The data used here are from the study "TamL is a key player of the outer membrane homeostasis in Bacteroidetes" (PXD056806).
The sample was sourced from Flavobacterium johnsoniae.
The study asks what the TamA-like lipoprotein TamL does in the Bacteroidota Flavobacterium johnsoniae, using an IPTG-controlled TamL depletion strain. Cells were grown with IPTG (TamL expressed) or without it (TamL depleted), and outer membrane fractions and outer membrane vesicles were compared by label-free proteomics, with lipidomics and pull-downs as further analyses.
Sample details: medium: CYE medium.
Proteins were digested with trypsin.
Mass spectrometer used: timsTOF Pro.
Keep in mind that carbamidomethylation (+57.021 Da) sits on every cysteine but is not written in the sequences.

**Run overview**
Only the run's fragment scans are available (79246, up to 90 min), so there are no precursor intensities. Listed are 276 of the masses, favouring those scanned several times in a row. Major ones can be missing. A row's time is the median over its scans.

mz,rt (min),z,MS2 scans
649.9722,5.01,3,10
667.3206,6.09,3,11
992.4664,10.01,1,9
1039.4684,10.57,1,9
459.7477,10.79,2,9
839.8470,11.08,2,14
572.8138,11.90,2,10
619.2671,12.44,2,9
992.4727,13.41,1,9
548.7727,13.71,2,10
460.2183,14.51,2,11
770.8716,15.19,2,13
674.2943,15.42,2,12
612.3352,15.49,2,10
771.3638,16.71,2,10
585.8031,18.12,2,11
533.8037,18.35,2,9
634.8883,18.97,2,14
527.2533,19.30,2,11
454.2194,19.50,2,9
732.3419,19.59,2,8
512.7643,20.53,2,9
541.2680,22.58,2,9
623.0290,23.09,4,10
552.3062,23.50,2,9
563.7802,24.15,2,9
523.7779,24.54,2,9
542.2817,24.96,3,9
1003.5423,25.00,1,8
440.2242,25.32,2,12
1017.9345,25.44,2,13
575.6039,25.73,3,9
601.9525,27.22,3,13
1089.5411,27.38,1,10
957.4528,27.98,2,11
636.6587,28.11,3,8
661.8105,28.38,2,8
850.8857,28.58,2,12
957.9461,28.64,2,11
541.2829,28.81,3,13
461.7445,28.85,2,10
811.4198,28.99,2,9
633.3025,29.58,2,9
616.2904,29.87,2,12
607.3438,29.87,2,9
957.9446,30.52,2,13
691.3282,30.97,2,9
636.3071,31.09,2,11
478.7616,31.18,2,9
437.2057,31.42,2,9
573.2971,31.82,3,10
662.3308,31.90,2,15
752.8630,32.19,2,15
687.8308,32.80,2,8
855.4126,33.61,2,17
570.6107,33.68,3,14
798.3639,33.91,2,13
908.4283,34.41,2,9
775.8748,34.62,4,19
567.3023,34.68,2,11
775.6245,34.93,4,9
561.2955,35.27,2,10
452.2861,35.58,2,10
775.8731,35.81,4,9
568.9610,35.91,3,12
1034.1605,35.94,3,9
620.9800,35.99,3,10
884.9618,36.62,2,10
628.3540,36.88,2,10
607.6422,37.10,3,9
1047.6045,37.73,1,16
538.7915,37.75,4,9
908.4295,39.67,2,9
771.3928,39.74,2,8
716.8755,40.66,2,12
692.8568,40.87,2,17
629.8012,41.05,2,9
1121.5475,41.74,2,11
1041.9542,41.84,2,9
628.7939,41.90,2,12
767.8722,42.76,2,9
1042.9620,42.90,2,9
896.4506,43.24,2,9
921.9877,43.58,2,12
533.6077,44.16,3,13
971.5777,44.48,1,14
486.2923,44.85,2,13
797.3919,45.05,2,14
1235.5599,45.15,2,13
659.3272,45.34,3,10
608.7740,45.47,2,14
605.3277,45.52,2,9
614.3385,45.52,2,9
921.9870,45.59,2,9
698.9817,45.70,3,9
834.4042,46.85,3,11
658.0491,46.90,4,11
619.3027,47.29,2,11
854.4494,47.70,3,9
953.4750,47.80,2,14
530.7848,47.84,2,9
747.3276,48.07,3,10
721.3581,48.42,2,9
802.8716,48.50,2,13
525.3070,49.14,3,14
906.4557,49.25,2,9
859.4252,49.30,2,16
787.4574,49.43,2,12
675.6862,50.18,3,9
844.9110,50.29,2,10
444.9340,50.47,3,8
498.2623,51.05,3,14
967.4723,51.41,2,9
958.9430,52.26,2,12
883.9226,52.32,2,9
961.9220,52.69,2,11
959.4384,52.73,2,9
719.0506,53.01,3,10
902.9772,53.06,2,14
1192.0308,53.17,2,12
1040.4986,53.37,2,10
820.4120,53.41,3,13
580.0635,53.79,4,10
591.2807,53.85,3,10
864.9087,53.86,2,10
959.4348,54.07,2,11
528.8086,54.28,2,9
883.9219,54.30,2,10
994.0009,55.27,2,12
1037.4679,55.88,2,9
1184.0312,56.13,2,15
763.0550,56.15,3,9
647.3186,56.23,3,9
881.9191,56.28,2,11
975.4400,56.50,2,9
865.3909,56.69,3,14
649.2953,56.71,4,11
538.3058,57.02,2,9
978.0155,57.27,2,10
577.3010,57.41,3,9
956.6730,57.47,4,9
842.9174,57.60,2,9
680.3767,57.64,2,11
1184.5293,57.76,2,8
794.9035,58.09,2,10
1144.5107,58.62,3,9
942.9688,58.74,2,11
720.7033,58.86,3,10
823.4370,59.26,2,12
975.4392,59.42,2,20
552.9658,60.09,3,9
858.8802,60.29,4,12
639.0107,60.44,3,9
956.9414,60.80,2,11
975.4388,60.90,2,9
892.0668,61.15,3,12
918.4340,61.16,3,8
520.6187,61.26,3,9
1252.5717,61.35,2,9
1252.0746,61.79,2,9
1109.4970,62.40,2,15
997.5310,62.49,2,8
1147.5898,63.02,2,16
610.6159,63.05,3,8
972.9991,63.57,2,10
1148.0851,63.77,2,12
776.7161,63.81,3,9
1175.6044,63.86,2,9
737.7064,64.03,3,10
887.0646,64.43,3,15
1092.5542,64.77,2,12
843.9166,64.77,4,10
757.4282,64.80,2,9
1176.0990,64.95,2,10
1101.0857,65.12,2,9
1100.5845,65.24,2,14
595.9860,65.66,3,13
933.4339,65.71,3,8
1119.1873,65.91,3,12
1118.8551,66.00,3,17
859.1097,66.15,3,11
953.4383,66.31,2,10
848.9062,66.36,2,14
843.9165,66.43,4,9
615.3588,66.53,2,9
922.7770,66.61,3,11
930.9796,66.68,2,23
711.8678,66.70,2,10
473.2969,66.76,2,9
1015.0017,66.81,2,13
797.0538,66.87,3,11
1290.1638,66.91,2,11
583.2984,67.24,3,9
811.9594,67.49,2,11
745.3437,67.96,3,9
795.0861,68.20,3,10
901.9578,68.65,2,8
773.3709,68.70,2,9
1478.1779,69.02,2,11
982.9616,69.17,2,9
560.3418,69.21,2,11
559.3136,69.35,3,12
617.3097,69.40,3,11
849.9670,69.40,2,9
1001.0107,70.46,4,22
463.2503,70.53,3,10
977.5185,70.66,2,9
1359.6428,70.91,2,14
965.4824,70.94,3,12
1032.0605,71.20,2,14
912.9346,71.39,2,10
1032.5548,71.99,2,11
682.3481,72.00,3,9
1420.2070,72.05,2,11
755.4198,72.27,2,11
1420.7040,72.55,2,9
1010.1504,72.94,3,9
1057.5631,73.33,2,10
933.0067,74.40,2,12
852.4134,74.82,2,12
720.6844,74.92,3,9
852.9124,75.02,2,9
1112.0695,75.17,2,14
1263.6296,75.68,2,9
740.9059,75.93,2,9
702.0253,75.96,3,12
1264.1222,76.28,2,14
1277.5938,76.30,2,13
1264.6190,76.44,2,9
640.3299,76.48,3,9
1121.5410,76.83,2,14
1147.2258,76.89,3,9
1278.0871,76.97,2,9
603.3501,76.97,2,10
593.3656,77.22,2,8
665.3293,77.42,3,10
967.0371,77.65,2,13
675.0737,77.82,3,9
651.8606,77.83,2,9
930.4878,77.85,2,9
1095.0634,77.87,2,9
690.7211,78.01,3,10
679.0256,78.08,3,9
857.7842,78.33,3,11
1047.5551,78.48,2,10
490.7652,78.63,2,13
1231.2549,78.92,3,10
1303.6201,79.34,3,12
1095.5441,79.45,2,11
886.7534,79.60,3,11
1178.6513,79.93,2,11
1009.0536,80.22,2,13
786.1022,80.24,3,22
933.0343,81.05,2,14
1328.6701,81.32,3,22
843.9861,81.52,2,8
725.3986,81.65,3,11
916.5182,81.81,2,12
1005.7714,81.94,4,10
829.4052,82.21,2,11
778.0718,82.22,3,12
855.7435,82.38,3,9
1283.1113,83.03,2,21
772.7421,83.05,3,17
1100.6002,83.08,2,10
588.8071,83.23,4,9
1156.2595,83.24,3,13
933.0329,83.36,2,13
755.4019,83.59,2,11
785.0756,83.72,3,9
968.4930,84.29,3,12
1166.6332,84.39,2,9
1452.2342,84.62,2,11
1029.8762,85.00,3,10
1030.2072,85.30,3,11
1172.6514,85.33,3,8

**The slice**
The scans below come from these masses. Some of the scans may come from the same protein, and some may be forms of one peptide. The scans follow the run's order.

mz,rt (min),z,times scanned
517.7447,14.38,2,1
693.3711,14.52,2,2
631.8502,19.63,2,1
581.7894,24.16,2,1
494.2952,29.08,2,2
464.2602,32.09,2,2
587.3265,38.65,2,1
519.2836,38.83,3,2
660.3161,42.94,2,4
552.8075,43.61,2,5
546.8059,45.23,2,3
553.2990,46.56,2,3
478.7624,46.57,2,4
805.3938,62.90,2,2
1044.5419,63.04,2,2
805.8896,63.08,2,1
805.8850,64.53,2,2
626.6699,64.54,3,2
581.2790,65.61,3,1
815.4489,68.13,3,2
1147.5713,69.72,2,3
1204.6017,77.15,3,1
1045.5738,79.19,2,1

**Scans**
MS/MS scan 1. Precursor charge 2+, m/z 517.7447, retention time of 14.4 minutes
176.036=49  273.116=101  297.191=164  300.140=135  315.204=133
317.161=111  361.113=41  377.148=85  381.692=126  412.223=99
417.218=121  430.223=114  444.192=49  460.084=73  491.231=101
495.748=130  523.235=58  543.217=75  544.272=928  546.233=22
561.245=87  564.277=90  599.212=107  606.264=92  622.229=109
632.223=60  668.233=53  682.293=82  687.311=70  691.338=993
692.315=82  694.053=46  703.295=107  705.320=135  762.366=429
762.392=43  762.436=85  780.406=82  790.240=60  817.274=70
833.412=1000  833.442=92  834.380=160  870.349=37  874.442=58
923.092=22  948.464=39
Fragment matches: 273.116 = b3; 297.191 = y3-H2O; 315.204 = y3; 381.692 = y7^2+; 412.223 = y4-H2O; 417.218 = y8^2+; 430.223 = y4; 491.231 = b5; 544.272 = y5; 691.338 = y6; 762.366 = y7; 833.412 = y8
Candidate: SNAAFNDPAK
Probability correct: 90%
Could also be: -
From: SusC-like TonB-dependent receptor (Fjoh_3525, A5FE36)

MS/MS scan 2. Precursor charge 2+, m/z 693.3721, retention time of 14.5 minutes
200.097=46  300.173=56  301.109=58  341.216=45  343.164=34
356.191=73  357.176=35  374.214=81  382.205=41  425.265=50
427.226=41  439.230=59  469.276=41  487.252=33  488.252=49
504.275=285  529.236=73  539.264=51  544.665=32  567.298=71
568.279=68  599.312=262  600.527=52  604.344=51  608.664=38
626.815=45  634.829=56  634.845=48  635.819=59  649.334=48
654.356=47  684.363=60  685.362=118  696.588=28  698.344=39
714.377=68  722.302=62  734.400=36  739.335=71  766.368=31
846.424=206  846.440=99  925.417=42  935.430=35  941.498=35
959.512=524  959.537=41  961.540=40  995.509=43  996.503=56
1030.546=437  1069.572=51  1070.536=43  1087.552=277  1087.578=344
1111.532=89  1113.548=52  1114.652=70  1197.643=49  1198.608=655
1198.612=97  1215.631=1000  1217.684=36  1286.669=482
Fragment matches: 356.191 = b4; 357.176 = internal LNE; 427.226 = b5; 487.252 = y4-NH3; 504.275 = y4; 599.312 = y11-H2O^2+; 634.829 = y12-H2O^2+; 654.356 = b7; 684.363 = parent-H2O^2+; 714.377 = y6-H2O; 766.368 = b8-NH3; 846.424 = y7; 941.498 = y8-H2O; 959.512 = y8; 996.503 = b10; 1030.546 = y9; 1069.572 = y10-H2O; 1070.536 = y10-NH3; 1087.578 = y10; 1111.532 = b11; 1198.608 = y11-NH3; 1215.631 = y11; 1286.669 = y12
Candidate: VAQGALNEVNDKK
Probability correct: 99%
Could also be: -
From: SusC-like TonB-dependent receptor (Fjoh_3525, A5FE36)

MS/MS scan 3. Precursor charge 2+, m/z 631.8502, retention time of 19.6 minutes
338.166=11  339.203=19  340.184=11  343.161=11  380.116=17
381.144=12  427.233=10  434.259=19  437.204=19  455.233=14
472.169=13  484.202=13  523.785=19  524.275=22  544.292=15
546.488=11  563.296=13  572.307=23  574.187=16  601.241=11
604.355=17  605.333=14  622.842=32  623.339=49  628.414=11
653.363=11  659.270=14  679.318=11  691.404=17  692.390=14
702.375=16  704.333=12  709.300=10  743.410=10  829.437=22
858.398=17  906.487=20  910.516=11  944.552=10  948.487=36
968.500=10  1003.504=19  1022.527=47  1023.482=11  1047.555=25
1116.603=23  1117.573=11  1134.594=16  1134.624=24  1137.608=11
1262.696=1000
Fragment matches: 339.203 = b3-H2O; 340.184 = b3-NH3; 434.259 = y4; 572.307 = b5; 604.355 = y6; 622.842 = parent-H2O^2+; 623.339 = parent-NH3^2+; 691.404 = y7; 829.437 = b8; 906.487 = y9; 1003.504 = b10; 1116.603 = b11; 1117.573 = y11-NH3; 1134.594 = y11; 1262.696 = parent
Candidate: KIDNTSAVSSIK
Probability correct: 50%
Could also be: KIDNTSAVSSLK (50%)
Leucine and isoleucine cannot be told apart here.
From: SusC-like TonB-dependent receptor (Fjoh_3525, A5FE36)

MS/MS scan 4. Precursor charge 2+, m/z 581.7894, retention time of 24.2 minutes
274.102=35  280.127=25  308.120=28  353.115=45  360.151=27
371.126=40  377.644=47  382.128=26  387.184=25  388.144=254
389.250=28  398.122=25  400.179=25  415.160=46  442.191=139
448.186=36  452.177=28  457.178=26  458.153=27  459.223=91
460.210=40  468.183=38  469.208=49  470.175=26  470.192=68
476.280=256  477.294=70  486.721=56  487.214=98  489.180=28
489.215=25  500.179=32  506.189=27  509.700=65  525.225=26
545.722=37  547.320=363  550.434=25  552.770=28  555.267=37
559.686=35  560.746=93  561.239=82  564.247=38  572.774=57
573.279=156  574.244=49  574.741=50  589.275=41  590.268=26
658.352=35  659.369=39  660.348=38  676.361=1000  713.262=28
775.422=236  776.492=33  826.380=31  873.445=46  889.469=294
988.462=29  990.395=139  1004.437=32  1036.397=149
Fragment matches: 274.102 = b3; 360.151 = a4; 371.126 = b4-NH3; 387.184 = internal VEAS; 388.144 = b4; 389.250 = y3; 400.179 = internal GENV; 469.208 = b5-H2O; 470.192 = b5-NH3; 476.280 = y4; 487.214 = b5; 547.320 = y5; 572.774 = parent-H2O^2+; 573.279 = parent-NH3^2+; 658.352 = y6-H2O; 676.361 = y6; 775.422 = y7; 889.469 = y8; 988.462 = b10
Candidate: SGENVEASLTR
Probability correct: 99%
Could also be: -
From: SusC-like TonB-dependent receptor (Fjoh_3525, A5FE36)

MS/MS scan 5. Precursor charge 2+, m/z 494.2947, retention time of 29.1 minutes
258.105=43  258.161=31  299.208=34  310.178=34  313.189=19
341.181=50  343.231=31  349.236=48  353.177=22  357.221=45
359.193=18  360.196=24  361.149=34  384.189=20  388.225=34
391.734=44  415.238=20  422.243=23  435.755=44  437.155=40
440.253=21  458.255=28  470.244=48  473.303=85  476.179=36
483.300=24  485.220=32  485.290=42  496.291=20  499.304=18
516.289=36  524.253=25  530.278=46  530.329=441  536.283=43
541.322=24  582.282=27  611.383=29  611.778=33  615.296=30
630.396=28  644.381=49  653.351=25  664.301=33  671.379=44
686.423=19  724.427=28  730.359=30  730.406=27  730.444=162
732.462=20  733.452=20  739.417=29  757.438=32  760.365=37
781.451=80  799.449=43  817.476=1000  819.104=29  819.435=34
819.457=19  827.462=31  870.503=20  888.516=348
Fragment matches: 341.181 = b4-H2O; 359.193 = b4; 435.755 = y10-H2O^2+; 440.253 = b5-H2O; 458.255 = b5; 473.303 = y5; 485.290 = parent-H2O^2+; 530.329 = y6; 730.444 = y8; 817.476 = y9; 870.503 = y10-H2O; 888.516 = y10
Candidate: VASTVGLGGVK
Probability correct: 99%
Could also be: -
From: DUF4861 domain-containing protein (Fjoh_3122, A5FF84)

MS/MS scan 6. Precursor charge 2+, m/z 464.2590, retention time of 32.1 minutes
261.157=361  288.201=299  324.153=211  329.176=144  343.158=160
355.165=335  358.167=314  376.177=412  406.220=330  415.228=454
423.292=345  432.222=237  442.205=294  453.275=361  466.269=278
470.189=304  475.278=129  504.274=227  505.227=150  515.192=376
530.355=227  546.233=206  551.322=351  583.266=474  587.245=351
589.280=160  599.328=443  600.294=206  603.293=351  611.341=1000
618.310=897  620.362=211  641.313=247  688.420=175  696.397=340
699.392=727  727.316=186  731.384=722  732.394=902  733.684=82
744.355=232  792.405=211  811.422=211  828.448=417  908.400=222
Fragment matches: 261.157 = y2; 358.167 = y3-H2O; 376.177 = y3; 406.220 = y7-NH3^2+; 423.292 = b4; 505.227 = y4; 600.294 = y5-H2O; 618.310 = y5; 696.397 = internal PLLEDK; 731.384 = y6; 811.422 = y7-NH3; 828.448 = y7
Candidate: VPLLEDKN
Probability correct: 99%
Could also be: -
From: Protein-L-isoaspartate O-methyltransferase (pcm, A5FEA5)

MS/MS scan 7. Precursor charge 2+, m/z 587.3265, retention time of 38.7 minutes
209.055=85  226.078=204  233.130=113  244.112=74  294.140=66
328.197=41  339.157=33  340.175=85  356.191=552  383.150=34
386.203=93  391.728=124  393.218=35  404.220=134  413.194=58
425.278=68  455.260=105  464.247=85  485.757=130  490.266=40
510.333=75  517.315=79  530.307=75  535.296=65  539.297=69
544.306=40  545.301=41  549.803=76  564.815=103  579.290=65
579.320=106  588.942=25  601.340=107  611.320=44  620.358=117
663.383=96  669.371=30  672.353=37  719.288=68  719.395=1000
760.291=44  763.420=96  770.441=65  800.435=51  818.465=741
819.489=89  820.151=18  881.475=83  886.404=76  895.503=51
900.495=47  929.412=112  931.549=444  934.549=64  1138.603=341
Fragment matches: 328.197 = a3; 356.191 = b3; 386.203 = y3-H2O; 455.260 = b4; 530.307 = y9^2+; 719.395 = y6; 770.441 = b7; 818.465 = y7; 881.475 = b8-H2O; 931.549 = y8
Candidate: NQLVTTLEQK
Probability correct: 99%
Could also be: -
From: Protein-L-isoaspartate O-methyltransferase (pcm, A5FEA5)

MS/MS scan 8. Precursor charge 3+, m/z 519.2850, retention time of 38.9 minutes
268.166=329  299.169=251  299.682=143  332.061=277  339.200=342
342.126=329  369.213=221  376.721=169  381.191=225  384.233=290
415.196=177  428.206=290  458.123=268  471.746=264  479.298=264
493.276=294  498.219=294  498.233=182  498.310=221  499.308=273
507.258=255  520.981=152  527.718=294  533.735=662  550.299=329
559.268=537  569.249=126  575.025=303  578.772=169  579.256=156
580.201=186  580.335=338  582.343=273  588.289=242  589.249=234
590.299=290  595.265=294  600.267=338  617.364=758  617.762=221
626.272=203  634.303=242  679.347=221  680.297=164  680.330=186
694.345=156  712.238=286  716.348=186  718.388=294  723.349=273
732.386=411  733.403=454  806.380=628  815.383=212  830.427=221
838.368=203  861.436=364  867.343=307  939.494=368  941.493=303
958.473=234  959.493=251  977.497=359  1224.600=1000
Fragment matches: 299.682 = b6^2+; 339.200 = b7-H2O^2+; 479.298 = b5-H2O; 580.335 = b6-H2O; 617.364 = y6; 732.386 = y7; 861.436 = y8; 939.494 = b9; 958.473 = y9
Candidate: KTPGITPEDVGINSK
Probability correct: 90%
Could also be: -
From: DUF4861 domain-containing protein (SAMN05444388_11299, A0A1M5TZ31)

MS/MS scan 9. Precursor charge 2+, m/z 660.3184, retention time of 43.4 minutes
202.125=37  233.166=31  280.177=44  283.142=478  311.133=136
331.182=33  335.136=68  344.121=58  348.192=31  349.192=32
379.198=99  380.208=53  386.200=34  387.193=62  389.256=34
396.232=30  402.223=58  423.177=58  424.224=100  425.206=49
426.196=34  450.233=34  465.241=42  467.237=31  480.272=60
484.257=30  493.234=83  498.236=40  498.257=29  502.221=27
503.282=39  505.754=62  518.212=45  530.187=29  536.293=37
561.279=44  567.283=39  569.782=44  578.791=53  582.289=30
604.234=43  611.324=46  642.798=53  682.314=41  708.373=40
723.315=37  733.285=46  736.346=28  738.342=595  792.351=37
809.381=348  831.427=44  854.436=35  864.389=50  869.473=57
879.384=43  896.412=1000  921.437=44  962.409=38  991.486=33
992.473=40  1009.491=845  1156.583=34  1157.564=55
Fragment matches: 283.142 = a2; 311.133 = b2; 335.136 = internal GNY; 348.192 = internal FLS; 386.200 = y3-H2O; 387.193 = y3-NH3; 396.232 = a3; 424.224 = b3; 567.283 = y4; 569.782 = y10-H2O^2+; 578.791 = y10^2+; 582.289 = b5; 738.342 = y6; 792.351 = y7-NH3; 809.381 = y7; 879.384 = y8-NH3; 896.412 = y8; 991.486 = y9-H2O; 992.473 = y9-NH3; 1009.491 = y9; 1156.583 = y10
Candidate: YFLSAGNYQEK
Probability correct: 99%
Could also be: -
From: SusC-like TonB-dependent receptor (Fjoh_3525, A5FE36)

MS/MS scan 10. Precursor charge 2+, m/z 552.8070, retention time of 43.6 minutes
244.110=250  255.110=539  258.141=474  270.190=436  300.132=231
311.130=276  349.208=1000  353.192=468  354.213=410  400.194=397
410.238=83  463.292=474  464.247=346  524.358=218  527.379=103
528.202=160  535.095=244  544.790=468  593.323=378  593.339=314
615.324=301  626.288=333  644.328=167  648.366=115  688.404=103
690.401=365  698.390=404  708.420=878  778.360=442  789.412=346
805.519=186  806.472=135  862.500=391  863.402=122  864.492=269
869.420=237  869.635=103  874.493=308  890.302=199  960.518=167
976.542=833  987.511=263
Fragment matches: 300.132 = b4; 349.208 = y3; 593.339 = y5; 626.288 = b7-NH3; 688.404 = y6-H2O; 862.500 = y8; 976.542 = y9
Candidate: GANGVIMITTK
Probability correct: 99%
Could also be: -
From: SusC-like TonB-dependent receptor (Fjoh_3525, A5FE36)

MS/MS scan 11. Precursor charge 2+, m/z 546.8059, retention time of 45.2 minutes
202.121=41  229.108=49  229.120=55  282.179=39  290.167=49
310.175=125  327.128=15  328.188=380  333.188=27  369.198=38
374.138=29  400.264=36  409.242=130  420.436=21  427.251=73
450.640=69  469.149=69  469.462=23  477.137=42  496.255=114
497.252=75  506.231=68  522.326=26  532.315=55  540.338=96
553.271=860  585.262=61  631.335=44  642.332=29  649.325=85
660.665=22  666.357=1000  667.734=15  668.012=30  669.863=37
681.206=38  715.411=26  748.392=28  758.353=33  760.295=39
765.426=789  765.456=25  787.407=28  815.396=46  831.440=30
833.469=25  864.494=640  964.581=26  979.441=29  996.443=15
Fragment matches: 229.120 = b2; 310.175 = b3-H2O; 328.188 = b3; 333.188 = y3; 409.242 = b4-H2O; 427.251 = b4; 496.255 = y4; 522.326 = b5-H2O; 540.338 = b5; 553.271 = y5; 649.325 = y6-NH3; 666.357 = y6; 748.392 = y7-NH3; 765.426 = y7; 864.494 = y8
Candidate: EVVVIGYGTR
Probability correct: 99%
Could also be: -
From: SusC-like TonB-dependent receptor (Fjoh_3525, A5FE36)

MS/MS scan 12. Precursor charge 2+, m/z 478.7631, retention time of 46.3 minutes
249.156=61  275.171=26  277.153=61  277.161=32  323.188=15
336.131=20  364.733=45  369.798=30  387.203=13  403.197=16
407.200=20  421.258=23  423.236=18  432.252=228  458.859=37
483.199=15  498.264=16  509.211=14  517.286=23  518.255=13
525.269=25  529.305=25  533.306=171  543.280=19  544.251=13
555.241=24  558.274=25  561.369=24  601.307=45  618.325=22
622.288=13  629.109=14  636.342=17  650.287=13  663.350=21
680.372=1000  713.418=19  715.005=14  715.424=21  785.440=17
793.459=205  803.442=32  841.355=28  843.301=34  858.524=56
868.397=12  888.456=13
Fragment matches: 249.156 = a2; 277.153 = b2; 432.252 = y4; 525.269 = b4; 533.306 = y5; 663.350 = y6-NH3; 680.372 = y6; 793.459 = y7
Candidate: YLFTGTVR
Probability correct: 99%
Could also be: -
From: SusC-like TonB-dependent receptor (Fjoh_3525, A5FE36)

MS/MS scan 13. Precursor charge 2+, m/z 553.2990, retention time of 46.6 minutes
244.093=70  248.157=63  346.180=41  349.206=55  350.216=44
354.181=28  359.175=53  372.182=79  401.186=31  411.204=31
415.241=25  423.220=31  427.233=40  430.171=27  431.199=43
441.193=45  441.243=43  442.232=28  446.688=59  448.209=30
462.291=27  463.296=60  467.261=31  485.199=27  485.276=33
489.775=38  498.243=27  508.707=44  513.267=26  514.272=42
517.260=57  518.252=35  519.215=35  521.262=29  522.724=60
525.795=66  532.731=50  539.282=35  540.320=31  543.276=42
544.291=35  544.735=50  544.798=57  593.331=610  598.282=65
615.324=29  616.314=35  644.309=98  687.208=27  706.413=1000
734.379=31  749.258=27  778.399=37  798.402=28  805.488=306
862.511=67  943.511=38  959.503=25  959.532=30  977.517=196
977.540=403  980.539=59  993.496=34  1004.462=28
Against scan 10, this peptide measures about 0.98 Da heavier. Shared peaks include scan 10's y3, y5 and y8. Moved by the same mass: that scan's y9 to 977.540.
Fragment matches: 244.093 = b3; 248.157 = y2; 346.180 = internal MIT; 349.206 = y3; 462.291 = y4; 485.276 = a6; 513.267 = b6; 544.291 = parent-H2O^2+; 593.331 = y5; 616.314 = a7; 644.309 = b7; 706.413 = y6; 805.488 = y7; 862.511 = y8; 959.503 = b10; 959.532 = y9-H2O; 977.540 = y9
Candidate: GAN[+0.9840]GVIMITTK
Probability correct: 99%
Could also be: -
From: SusC-like TonB-dependent receptor (Fjoh_3525, A5FE36)

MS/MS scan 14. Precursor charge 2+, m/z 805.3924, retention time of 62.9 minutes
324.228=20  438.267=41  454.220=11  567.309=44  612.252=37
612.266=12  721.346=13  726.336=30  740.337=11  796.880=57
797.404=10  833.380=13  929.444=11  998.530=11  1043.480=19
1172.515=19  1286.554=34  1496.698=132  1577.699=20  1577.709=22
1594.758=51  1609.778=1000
Fragment matches: 324.228 = b3; 438.267 = b4; 567.309 = b5; 612.252 = y4; 721.346 = b7-NH3; 740.337 = y12-NH3^2+; 796.880 = parent-NH3^2+; 929.444 = y7; 998.530 = b9; 1043.480 = y8; 1172.515 = y9; 1286.554 = y10; 1496.698 = y12; 1609.778 = parent
Candidate: LPLNENGFINYCR
Probability correct: 99%
Could also be: -
From: SusC-like TonB-dependent receptor (Fjoh_3525, A5FE36)

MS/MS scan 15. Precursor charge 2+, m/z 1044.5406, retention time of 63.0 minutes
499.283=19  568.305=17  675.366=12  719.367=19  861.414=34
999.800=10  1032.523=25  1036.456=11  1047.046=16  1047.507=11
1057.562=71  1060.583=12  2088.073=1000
Fragment matches: 499.283 = b5; 568.305 = b6-H2O; 719.367 = y7; 861.414 = b9; 1057.562 = y11; 2088.073 = parent
Candidate: GKVVDSSGMGIPGAIIASSDAR
Probability correct: 60%
Could also be: another sequence or form (40%)
From: SusC-like TonB-dependent receptor (Fjoh_3525, A5FE36), if the peptide is right

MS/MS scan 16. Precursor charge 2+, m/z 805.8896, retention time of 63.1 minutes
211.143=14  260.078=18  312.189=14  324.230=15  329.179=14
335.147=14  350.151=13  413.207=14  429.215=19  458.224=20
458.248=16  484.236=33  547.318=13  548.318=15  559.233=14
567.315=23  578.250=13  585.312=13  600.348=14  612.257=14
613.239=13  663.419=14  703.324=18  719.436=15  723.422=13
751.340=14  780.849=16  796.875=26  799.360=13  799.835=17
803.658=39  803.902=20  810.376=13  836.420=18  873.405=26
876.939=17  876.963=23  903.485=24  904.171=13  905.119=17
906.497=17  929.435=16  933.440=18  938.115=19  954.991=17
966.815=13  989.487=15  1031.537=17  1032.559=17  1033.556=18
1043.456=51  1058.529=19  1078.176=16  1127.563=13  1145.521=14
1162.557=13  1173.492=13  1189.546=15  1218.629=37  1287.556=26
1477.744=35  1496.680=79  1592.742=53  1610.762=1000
Fragment matches: 211.143 = b2; 324.230 = b3; 335.147 = y2; 567.315 = b5; 578.250 = y9-NH3^2+; 612.257 = y4; 796.875 = parent-NH3^2+; 929.435 = y7; 1043.456 = y8; 1496.680 = y12
Candidate: LPLNENGFINYCR at M+1
Probability correct: 30%
Could also be: LPLNEN[+0.9840]GFINYCR (25%); another sequence or form (45%)
From: SusC-like TonB-dependent receptor (Fjoh_3525, A5FE36), if the peptide is right

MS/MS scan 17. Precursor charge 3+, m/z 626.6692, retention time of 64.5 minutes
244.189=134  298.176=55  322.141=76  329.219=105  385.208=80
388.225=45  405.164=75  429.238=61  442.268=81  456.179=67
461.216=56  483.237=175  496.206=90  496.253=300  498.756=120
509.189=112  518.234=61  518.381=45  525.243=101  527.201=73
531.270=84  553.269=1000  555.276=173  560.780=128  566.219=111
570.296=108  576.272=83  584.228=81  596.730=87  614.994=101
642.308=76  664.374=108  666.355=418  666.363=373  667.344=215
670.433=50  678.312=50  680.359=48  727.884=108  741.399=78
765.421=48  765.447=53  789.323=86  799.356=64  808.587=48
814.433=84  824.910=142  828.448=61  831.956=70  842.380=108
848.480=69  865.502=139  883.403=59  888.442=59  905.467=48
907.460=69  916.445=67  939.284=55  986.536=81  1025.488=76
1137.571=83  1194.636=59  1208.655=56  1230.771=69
Relative to scan 11, this peptide measures about 785.39 Da heavier. Shared peaks include scan 11's y4, y5, y6 and y7.
Fragment matches: 322.141 = internal YGT; 442.268 = internal ALKE; 456.179 = b5-H2O; 496.253 = y4; 498.756 = b10-H2O^2+; 527.201 = b6-H2O; 553.269 = y5; 666.355 = y6; 765.421 = y7; 1194.636 = b12-H2O
Candidate: EAGDTALKEVVVIGYGTR
Probability correct: 60%
Could also be: another sequence or form (40%)
From: SusC-like TonB-dependent receptor (Fjoh_3525, A5FE36), if the peptide is right

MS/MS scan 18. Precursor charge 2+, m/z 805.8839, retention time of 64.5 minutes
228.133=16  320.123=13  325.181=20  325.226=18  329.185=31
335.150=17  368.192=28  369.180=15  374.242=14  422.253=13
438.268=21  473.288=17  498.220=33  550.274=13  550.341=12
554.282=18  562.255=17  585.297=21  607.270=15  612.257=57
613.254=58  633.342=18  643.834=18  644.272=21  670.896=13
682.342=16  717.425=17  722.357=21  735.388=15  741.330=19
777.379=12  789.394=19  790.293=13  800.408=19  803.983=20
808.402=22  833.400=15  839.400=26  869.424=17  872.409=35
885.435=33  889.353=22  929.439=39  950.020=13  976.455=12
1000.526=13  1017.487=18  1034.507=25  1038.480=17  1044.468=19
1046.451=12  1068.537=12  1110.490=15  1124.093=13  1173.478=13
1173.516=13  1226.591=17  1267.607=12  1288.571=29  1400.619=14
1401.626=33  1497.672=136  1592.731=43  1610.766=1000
Compared with scan 14, this peptide measures about 0.98 Da heavier. Shared peaks include that scan's b4, y4 and y7. Moved by the same mass: that scan's y8 to 1044.468, y9 to 1173.516, y12 to 1497.672.
Fragment matches: 335.150 = y2; 438.268 = b4; 498.220 = y3; 612.257 = y4; 644.272 = y10^2+; 682.342 = b6; 872.409 = y6; 929.439 = y7; 1044.468 = y8; 1173.516 = y9; 1400.619 = y11; 1497.672 = y12; 1610.766 = parent
Candidate: LPLNEN[+0.9840]GFINYCR
Probability correct: 99%
Could also be: -
From: SusC-like TonB-dependent receptor (Fjoh_3525, A5FE36)

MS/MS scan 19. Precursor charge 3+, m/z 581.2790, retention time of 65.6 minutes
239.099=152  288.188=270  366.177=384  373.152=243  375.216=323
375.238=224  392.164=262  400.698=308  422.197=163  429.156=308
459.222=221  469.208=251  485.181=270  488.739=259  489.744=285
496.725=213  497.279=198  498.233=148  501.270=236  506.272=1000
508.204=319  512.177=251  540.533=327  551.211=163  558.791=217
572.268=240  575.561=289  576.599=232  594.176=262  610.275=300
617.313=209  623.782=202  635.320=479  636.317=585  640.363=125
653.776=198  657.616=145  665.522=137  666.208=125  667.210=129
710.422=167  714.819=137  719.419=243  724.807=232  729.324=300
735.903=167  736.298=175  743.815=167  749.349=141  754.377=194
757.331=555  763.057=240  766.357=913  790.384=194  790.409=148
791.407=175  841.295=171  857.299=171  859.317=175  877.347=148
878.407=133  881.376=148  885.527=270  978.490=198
Fragment matches: 375.238 = y3; 488.739 = b9^2+; 501.270 = b5; 506.272 = y4; 610.275 = b11-NH3^2+; 617.313 = y5-H2O; 635.320 = y5; 729.324 = y12^2+; 766.357 = y6; 790.384 = b8
Candidate: VGKTDTTSWMEMISR
Probability correct: 99%
Could also be: -
From: DUF4861 domain-containing protein (Fjoh_3122, A5FF84)

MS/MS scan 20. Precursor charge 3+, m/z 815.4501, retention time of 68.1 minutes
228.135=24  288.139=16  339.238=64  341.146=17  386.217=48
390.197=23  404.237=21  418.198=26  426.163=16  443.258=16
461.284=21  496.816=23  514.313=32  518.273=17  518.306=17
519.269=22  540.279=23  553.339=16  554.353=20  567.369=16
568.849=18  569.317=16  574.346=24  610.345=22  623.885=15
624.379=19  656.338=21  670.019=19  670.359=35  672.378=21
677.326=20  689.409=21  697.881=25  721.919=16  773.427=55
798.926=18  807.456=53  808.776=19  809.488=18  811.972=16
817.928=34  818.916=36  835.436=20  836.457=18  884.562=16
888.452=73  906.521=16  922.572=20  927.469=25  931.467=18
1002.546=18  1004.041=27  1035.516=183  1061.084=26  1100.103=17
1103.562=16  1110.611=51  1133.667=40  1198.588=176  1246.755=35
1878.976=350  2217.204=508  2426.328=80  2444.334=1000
Fragment matches: 228.135 = b2; 339.238 = internal PLK; 386.217 = y3; 514.313 = y4; 518.273 = y9^2+; 623.885 = b12^2+; 656.338 = y11^2+; 773.427 = y7; 836.457 = b15^2+; 888.452 = y8; 931.467 = y17-NH3^2+; 1004.041 = y18^2+; 1035.516 = y9; 1100.103 = y20-H2O^2+; 1133.667 = b11; 1198.588 = y10; 1246.755 = b12; 1878.976 = y17; 2217.204 = y20; 2444.334 = parent
Candidate: NLPLKPLGSNVLYFDGTTKPNR
Probability correct: 90%
Could also be: -
From: DUF4846 domain-containing protein (SAMN05444388_11099, A0A1M5SRJ3)

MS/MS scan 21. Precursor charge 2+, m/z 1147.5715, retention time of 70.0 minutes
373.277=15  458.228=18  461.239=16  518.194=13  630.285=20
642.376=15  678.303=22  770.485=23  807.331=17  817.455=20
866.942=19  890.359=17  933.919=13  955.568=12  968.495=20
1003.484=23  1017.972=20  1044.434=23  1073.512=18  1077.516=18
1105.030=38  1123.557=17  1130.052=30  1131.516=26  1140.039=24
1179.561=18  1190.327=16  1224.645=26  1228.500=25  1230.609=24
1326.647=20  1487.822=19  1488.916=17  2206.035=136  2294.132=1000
Fragment matches: 373.277 = y3; 642.376 = y6; 770.485 = y7; 807.331 = b8; 866.942 = y16-NH3^2+; 955.568 = y9; 968.495 = y18^2+; 1017.972 = b20^2+; 1487.822 = y14; 2206.035 = y21-NH3; 2294.132 = parent
Candidate: ATADADFDGNFTINAKPGDILK
Probability correct: 90%
Could also be: -
From: SusC-like TonB-dependent receptor (Fjoh_3525, A5FE36)

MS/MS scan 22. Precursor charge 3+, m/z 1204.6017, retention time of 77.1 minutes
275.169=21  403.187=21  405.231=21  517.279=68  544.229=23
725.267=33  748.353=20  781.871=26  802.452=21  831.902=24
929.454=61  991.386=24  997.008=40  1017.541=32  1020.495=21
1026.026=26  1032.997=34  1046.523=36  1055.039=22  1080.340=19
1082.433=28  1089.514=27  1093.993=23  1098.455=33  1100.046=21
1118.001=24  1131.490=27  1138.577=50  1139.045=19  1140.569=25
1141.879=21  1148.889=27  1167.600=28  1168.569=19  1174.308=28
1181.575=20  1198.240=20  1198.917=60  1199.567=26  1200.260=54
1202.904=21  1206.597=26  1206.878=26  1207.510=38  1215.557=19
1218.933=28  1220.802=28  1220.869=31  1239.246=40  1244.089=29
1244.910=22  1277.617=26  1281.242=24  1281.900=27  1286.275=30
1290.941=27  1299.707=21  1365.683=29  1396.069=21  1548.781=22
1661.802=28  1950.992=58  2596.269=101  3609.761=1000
Fragment matches: 275.169 = y2; 517.279 = y4; 781.871 = b14^2+; 1020.495 = b9; 1089.514 = b20^2+; 1139.045 = b21^2+; 1198.917 = parent-NH3^3+; 1548.781 = y14; 1661.802 = b15; 1950.992 = y18; 2596.269 = b24
Candidate: KNVEANSNYWALDGVPYAANVVGYTDVALNQQK
Probability correct: 90%
Could also be: -
From: SusC-like TonB-dependent receptor (Fjoh_3525, A5FE36)

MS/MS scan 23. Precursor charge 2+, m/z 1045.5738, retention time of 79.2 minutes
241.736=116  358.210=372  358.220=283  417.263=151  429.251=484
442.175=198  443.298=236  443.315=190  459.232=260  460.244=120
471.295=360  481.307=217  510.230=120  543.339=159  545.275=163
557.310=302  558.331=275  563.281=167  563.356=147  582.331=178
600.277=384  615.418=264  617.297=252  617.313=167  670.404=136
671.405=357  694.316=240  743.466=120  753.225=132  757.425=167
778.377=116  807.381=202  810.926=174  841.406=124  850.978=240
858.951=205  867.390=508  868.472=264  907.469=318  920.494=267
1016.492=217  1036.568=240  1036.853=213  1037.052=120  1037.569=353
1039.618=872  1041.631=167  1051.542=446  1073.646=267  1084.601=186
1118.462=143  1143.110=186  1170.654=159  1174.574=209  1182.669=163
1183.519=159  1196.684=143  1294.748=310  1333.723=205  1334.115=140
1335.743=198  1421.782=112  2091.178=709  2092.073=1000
Fragment matches: 358.220 = b3; 429.251 = internal MLLA; 471.295 = b4; 670.404 = b6; 743.466 = y6; 757.425 = b7; 920.494 = b8; 1036.568 = parent-H2O^2+; 1037.052 = parent-NH3^2+; 1039.618 = y9; 1051.542 = b9; 1170.654 = y10; 1333.723 = y11
Candidate: IMLLAQSYMPAQELQILK
Probability correct: 45%
Could also be: IMLLAQSYMPAQEIQILK (45%)
Leucine and isoleucine cannot be told apart here.
From: DUF4846 domain-containing protein (SAMN05444388_11099, A0A1M5SRJ3)

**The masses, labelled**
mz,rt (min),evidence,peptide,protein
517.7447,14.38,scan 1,SNAAFNDPAK,SusC-like TonB-dependent receptor (A5FE36)
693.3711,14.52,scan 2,VAQGALNEVNDKK,SusC-like TonB-dependent receptor (A5FE36)
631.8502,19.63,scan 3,KIDNTSAVSSIK (I or L uncertain),SusC-like TonB-dependent receptor (A5FE36)
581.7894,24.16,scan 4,SGENVEASLTR,SusC-like TonB-dependent receptor (A5FE36)
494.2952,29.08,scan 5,VASTVGLGGVK,DUF4861 domain-containing protein (A5FF84)
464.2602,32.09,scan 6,VPLLEDKN,pcm
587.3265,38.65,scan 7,NQLVTTLEQK,pcm
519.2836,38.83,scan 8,KTPGITPEDVGINSK,DUF4861 domain-containing protein (A0A1M5TZ31)
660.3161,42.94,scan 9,YFLSAGNYQEK,SusC-like TonB-dependent receptor (A5FE36)
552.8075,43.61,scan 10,GANGVIMITTK,SusC-like TonB-dependent receptor (A5FE36)
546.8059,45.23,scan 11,EVVVIGYGTR,SusC-like TonB-dependent receptor (A5FE36)
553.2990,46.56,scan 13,GAN[+0.9840]GVIMITTK,SusC-like TonB-dependent receptor (A5FE36)
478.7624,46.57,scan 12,YLFTGTVR,SusC-like TonB-dependent receptor (A5FE36)
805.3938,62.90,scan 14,LPLNENGFINYCR,SusC-like TonB-dependent receptor (A5FE36)
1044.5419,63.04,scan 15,GKVVDSSGMGIPGAIIASSDAR (uncertain),"SusC-like TonB-dependent receptor (A5FE36), if the peptide is right"
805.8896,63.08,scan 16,LPLNENGFINYCR at M+1 (only a guess),"SusC-like TonB-dependent receptor (A5FE36), if the peptide is right"
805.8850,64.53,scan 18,LPLNEN[+0.9840]GFINYCR,SusC-like TonB-dependent receptor (A5FE36)
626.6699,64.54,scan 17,EAGDTALKEVVVIGYGTR (uncertain),"SusC-like TonB-dependent receptor (A5FE36), if the peptide is right"
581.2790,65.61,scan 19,VGKTDTTSWMEMISR,DUF4861 domain-containing protein (A5FF84)
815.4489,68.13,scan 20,NLPLKPLGSNVLYFDGTTKPNR,DUF4846 domain-containing protein (A0A1M5SRJ3)
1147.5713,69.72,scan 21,ATADADFDGNFTINAKPGDILK,SusC-like TonB-dependent receptor (A5FE36)
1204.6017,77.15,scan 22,KNVEANSNYWALDGVPYAANVVGYTDVALNQQK,SusC-like TonB-dependent receptor (A5FE36)
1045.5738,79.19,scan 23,IMLLAQSYMPAQELQILK (I or L uncertain),DUF4846 domain-containing protein (A0A1M5SRJ3)

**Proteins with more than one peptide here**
- Scans 1, 2, 3, 4, 9, 10, 11, 12, 13, 14, 18, 21 and 22: 11 peptides of SusC-like TonB-dependent receptor (Fjoh_3525, A5FE36). These scans cover residues 49-70, 102-111, 113-124, 214-224, 259-268, 305-315, 529-561, 577-584, 823-835, 881-891 and 935-947 of its 1000 residues. Scans 15, 16 and 17 may belong here too.
- Scans 5 and 19: 2 peptides of DUF4861 domain-containing protein (Fjoh_3122, A5FF84). These scans cover residues 108-118 and 138-152 of its 283 residues.
- Scans 6 and 7: 2 peptides of Protein-L-isoaspartate O-methyltransferase (pcm, A5FEA5). These scans cover residues 12-21 and 206-213 of its 213 residues.
- Scans 20 and 23: 2 peptides of DUF4846 domain-containing protein (SAMN05444388_11099, A0A1M5SRJ3). These scans cover residues 63-84 and 226-243 of its 277 residues.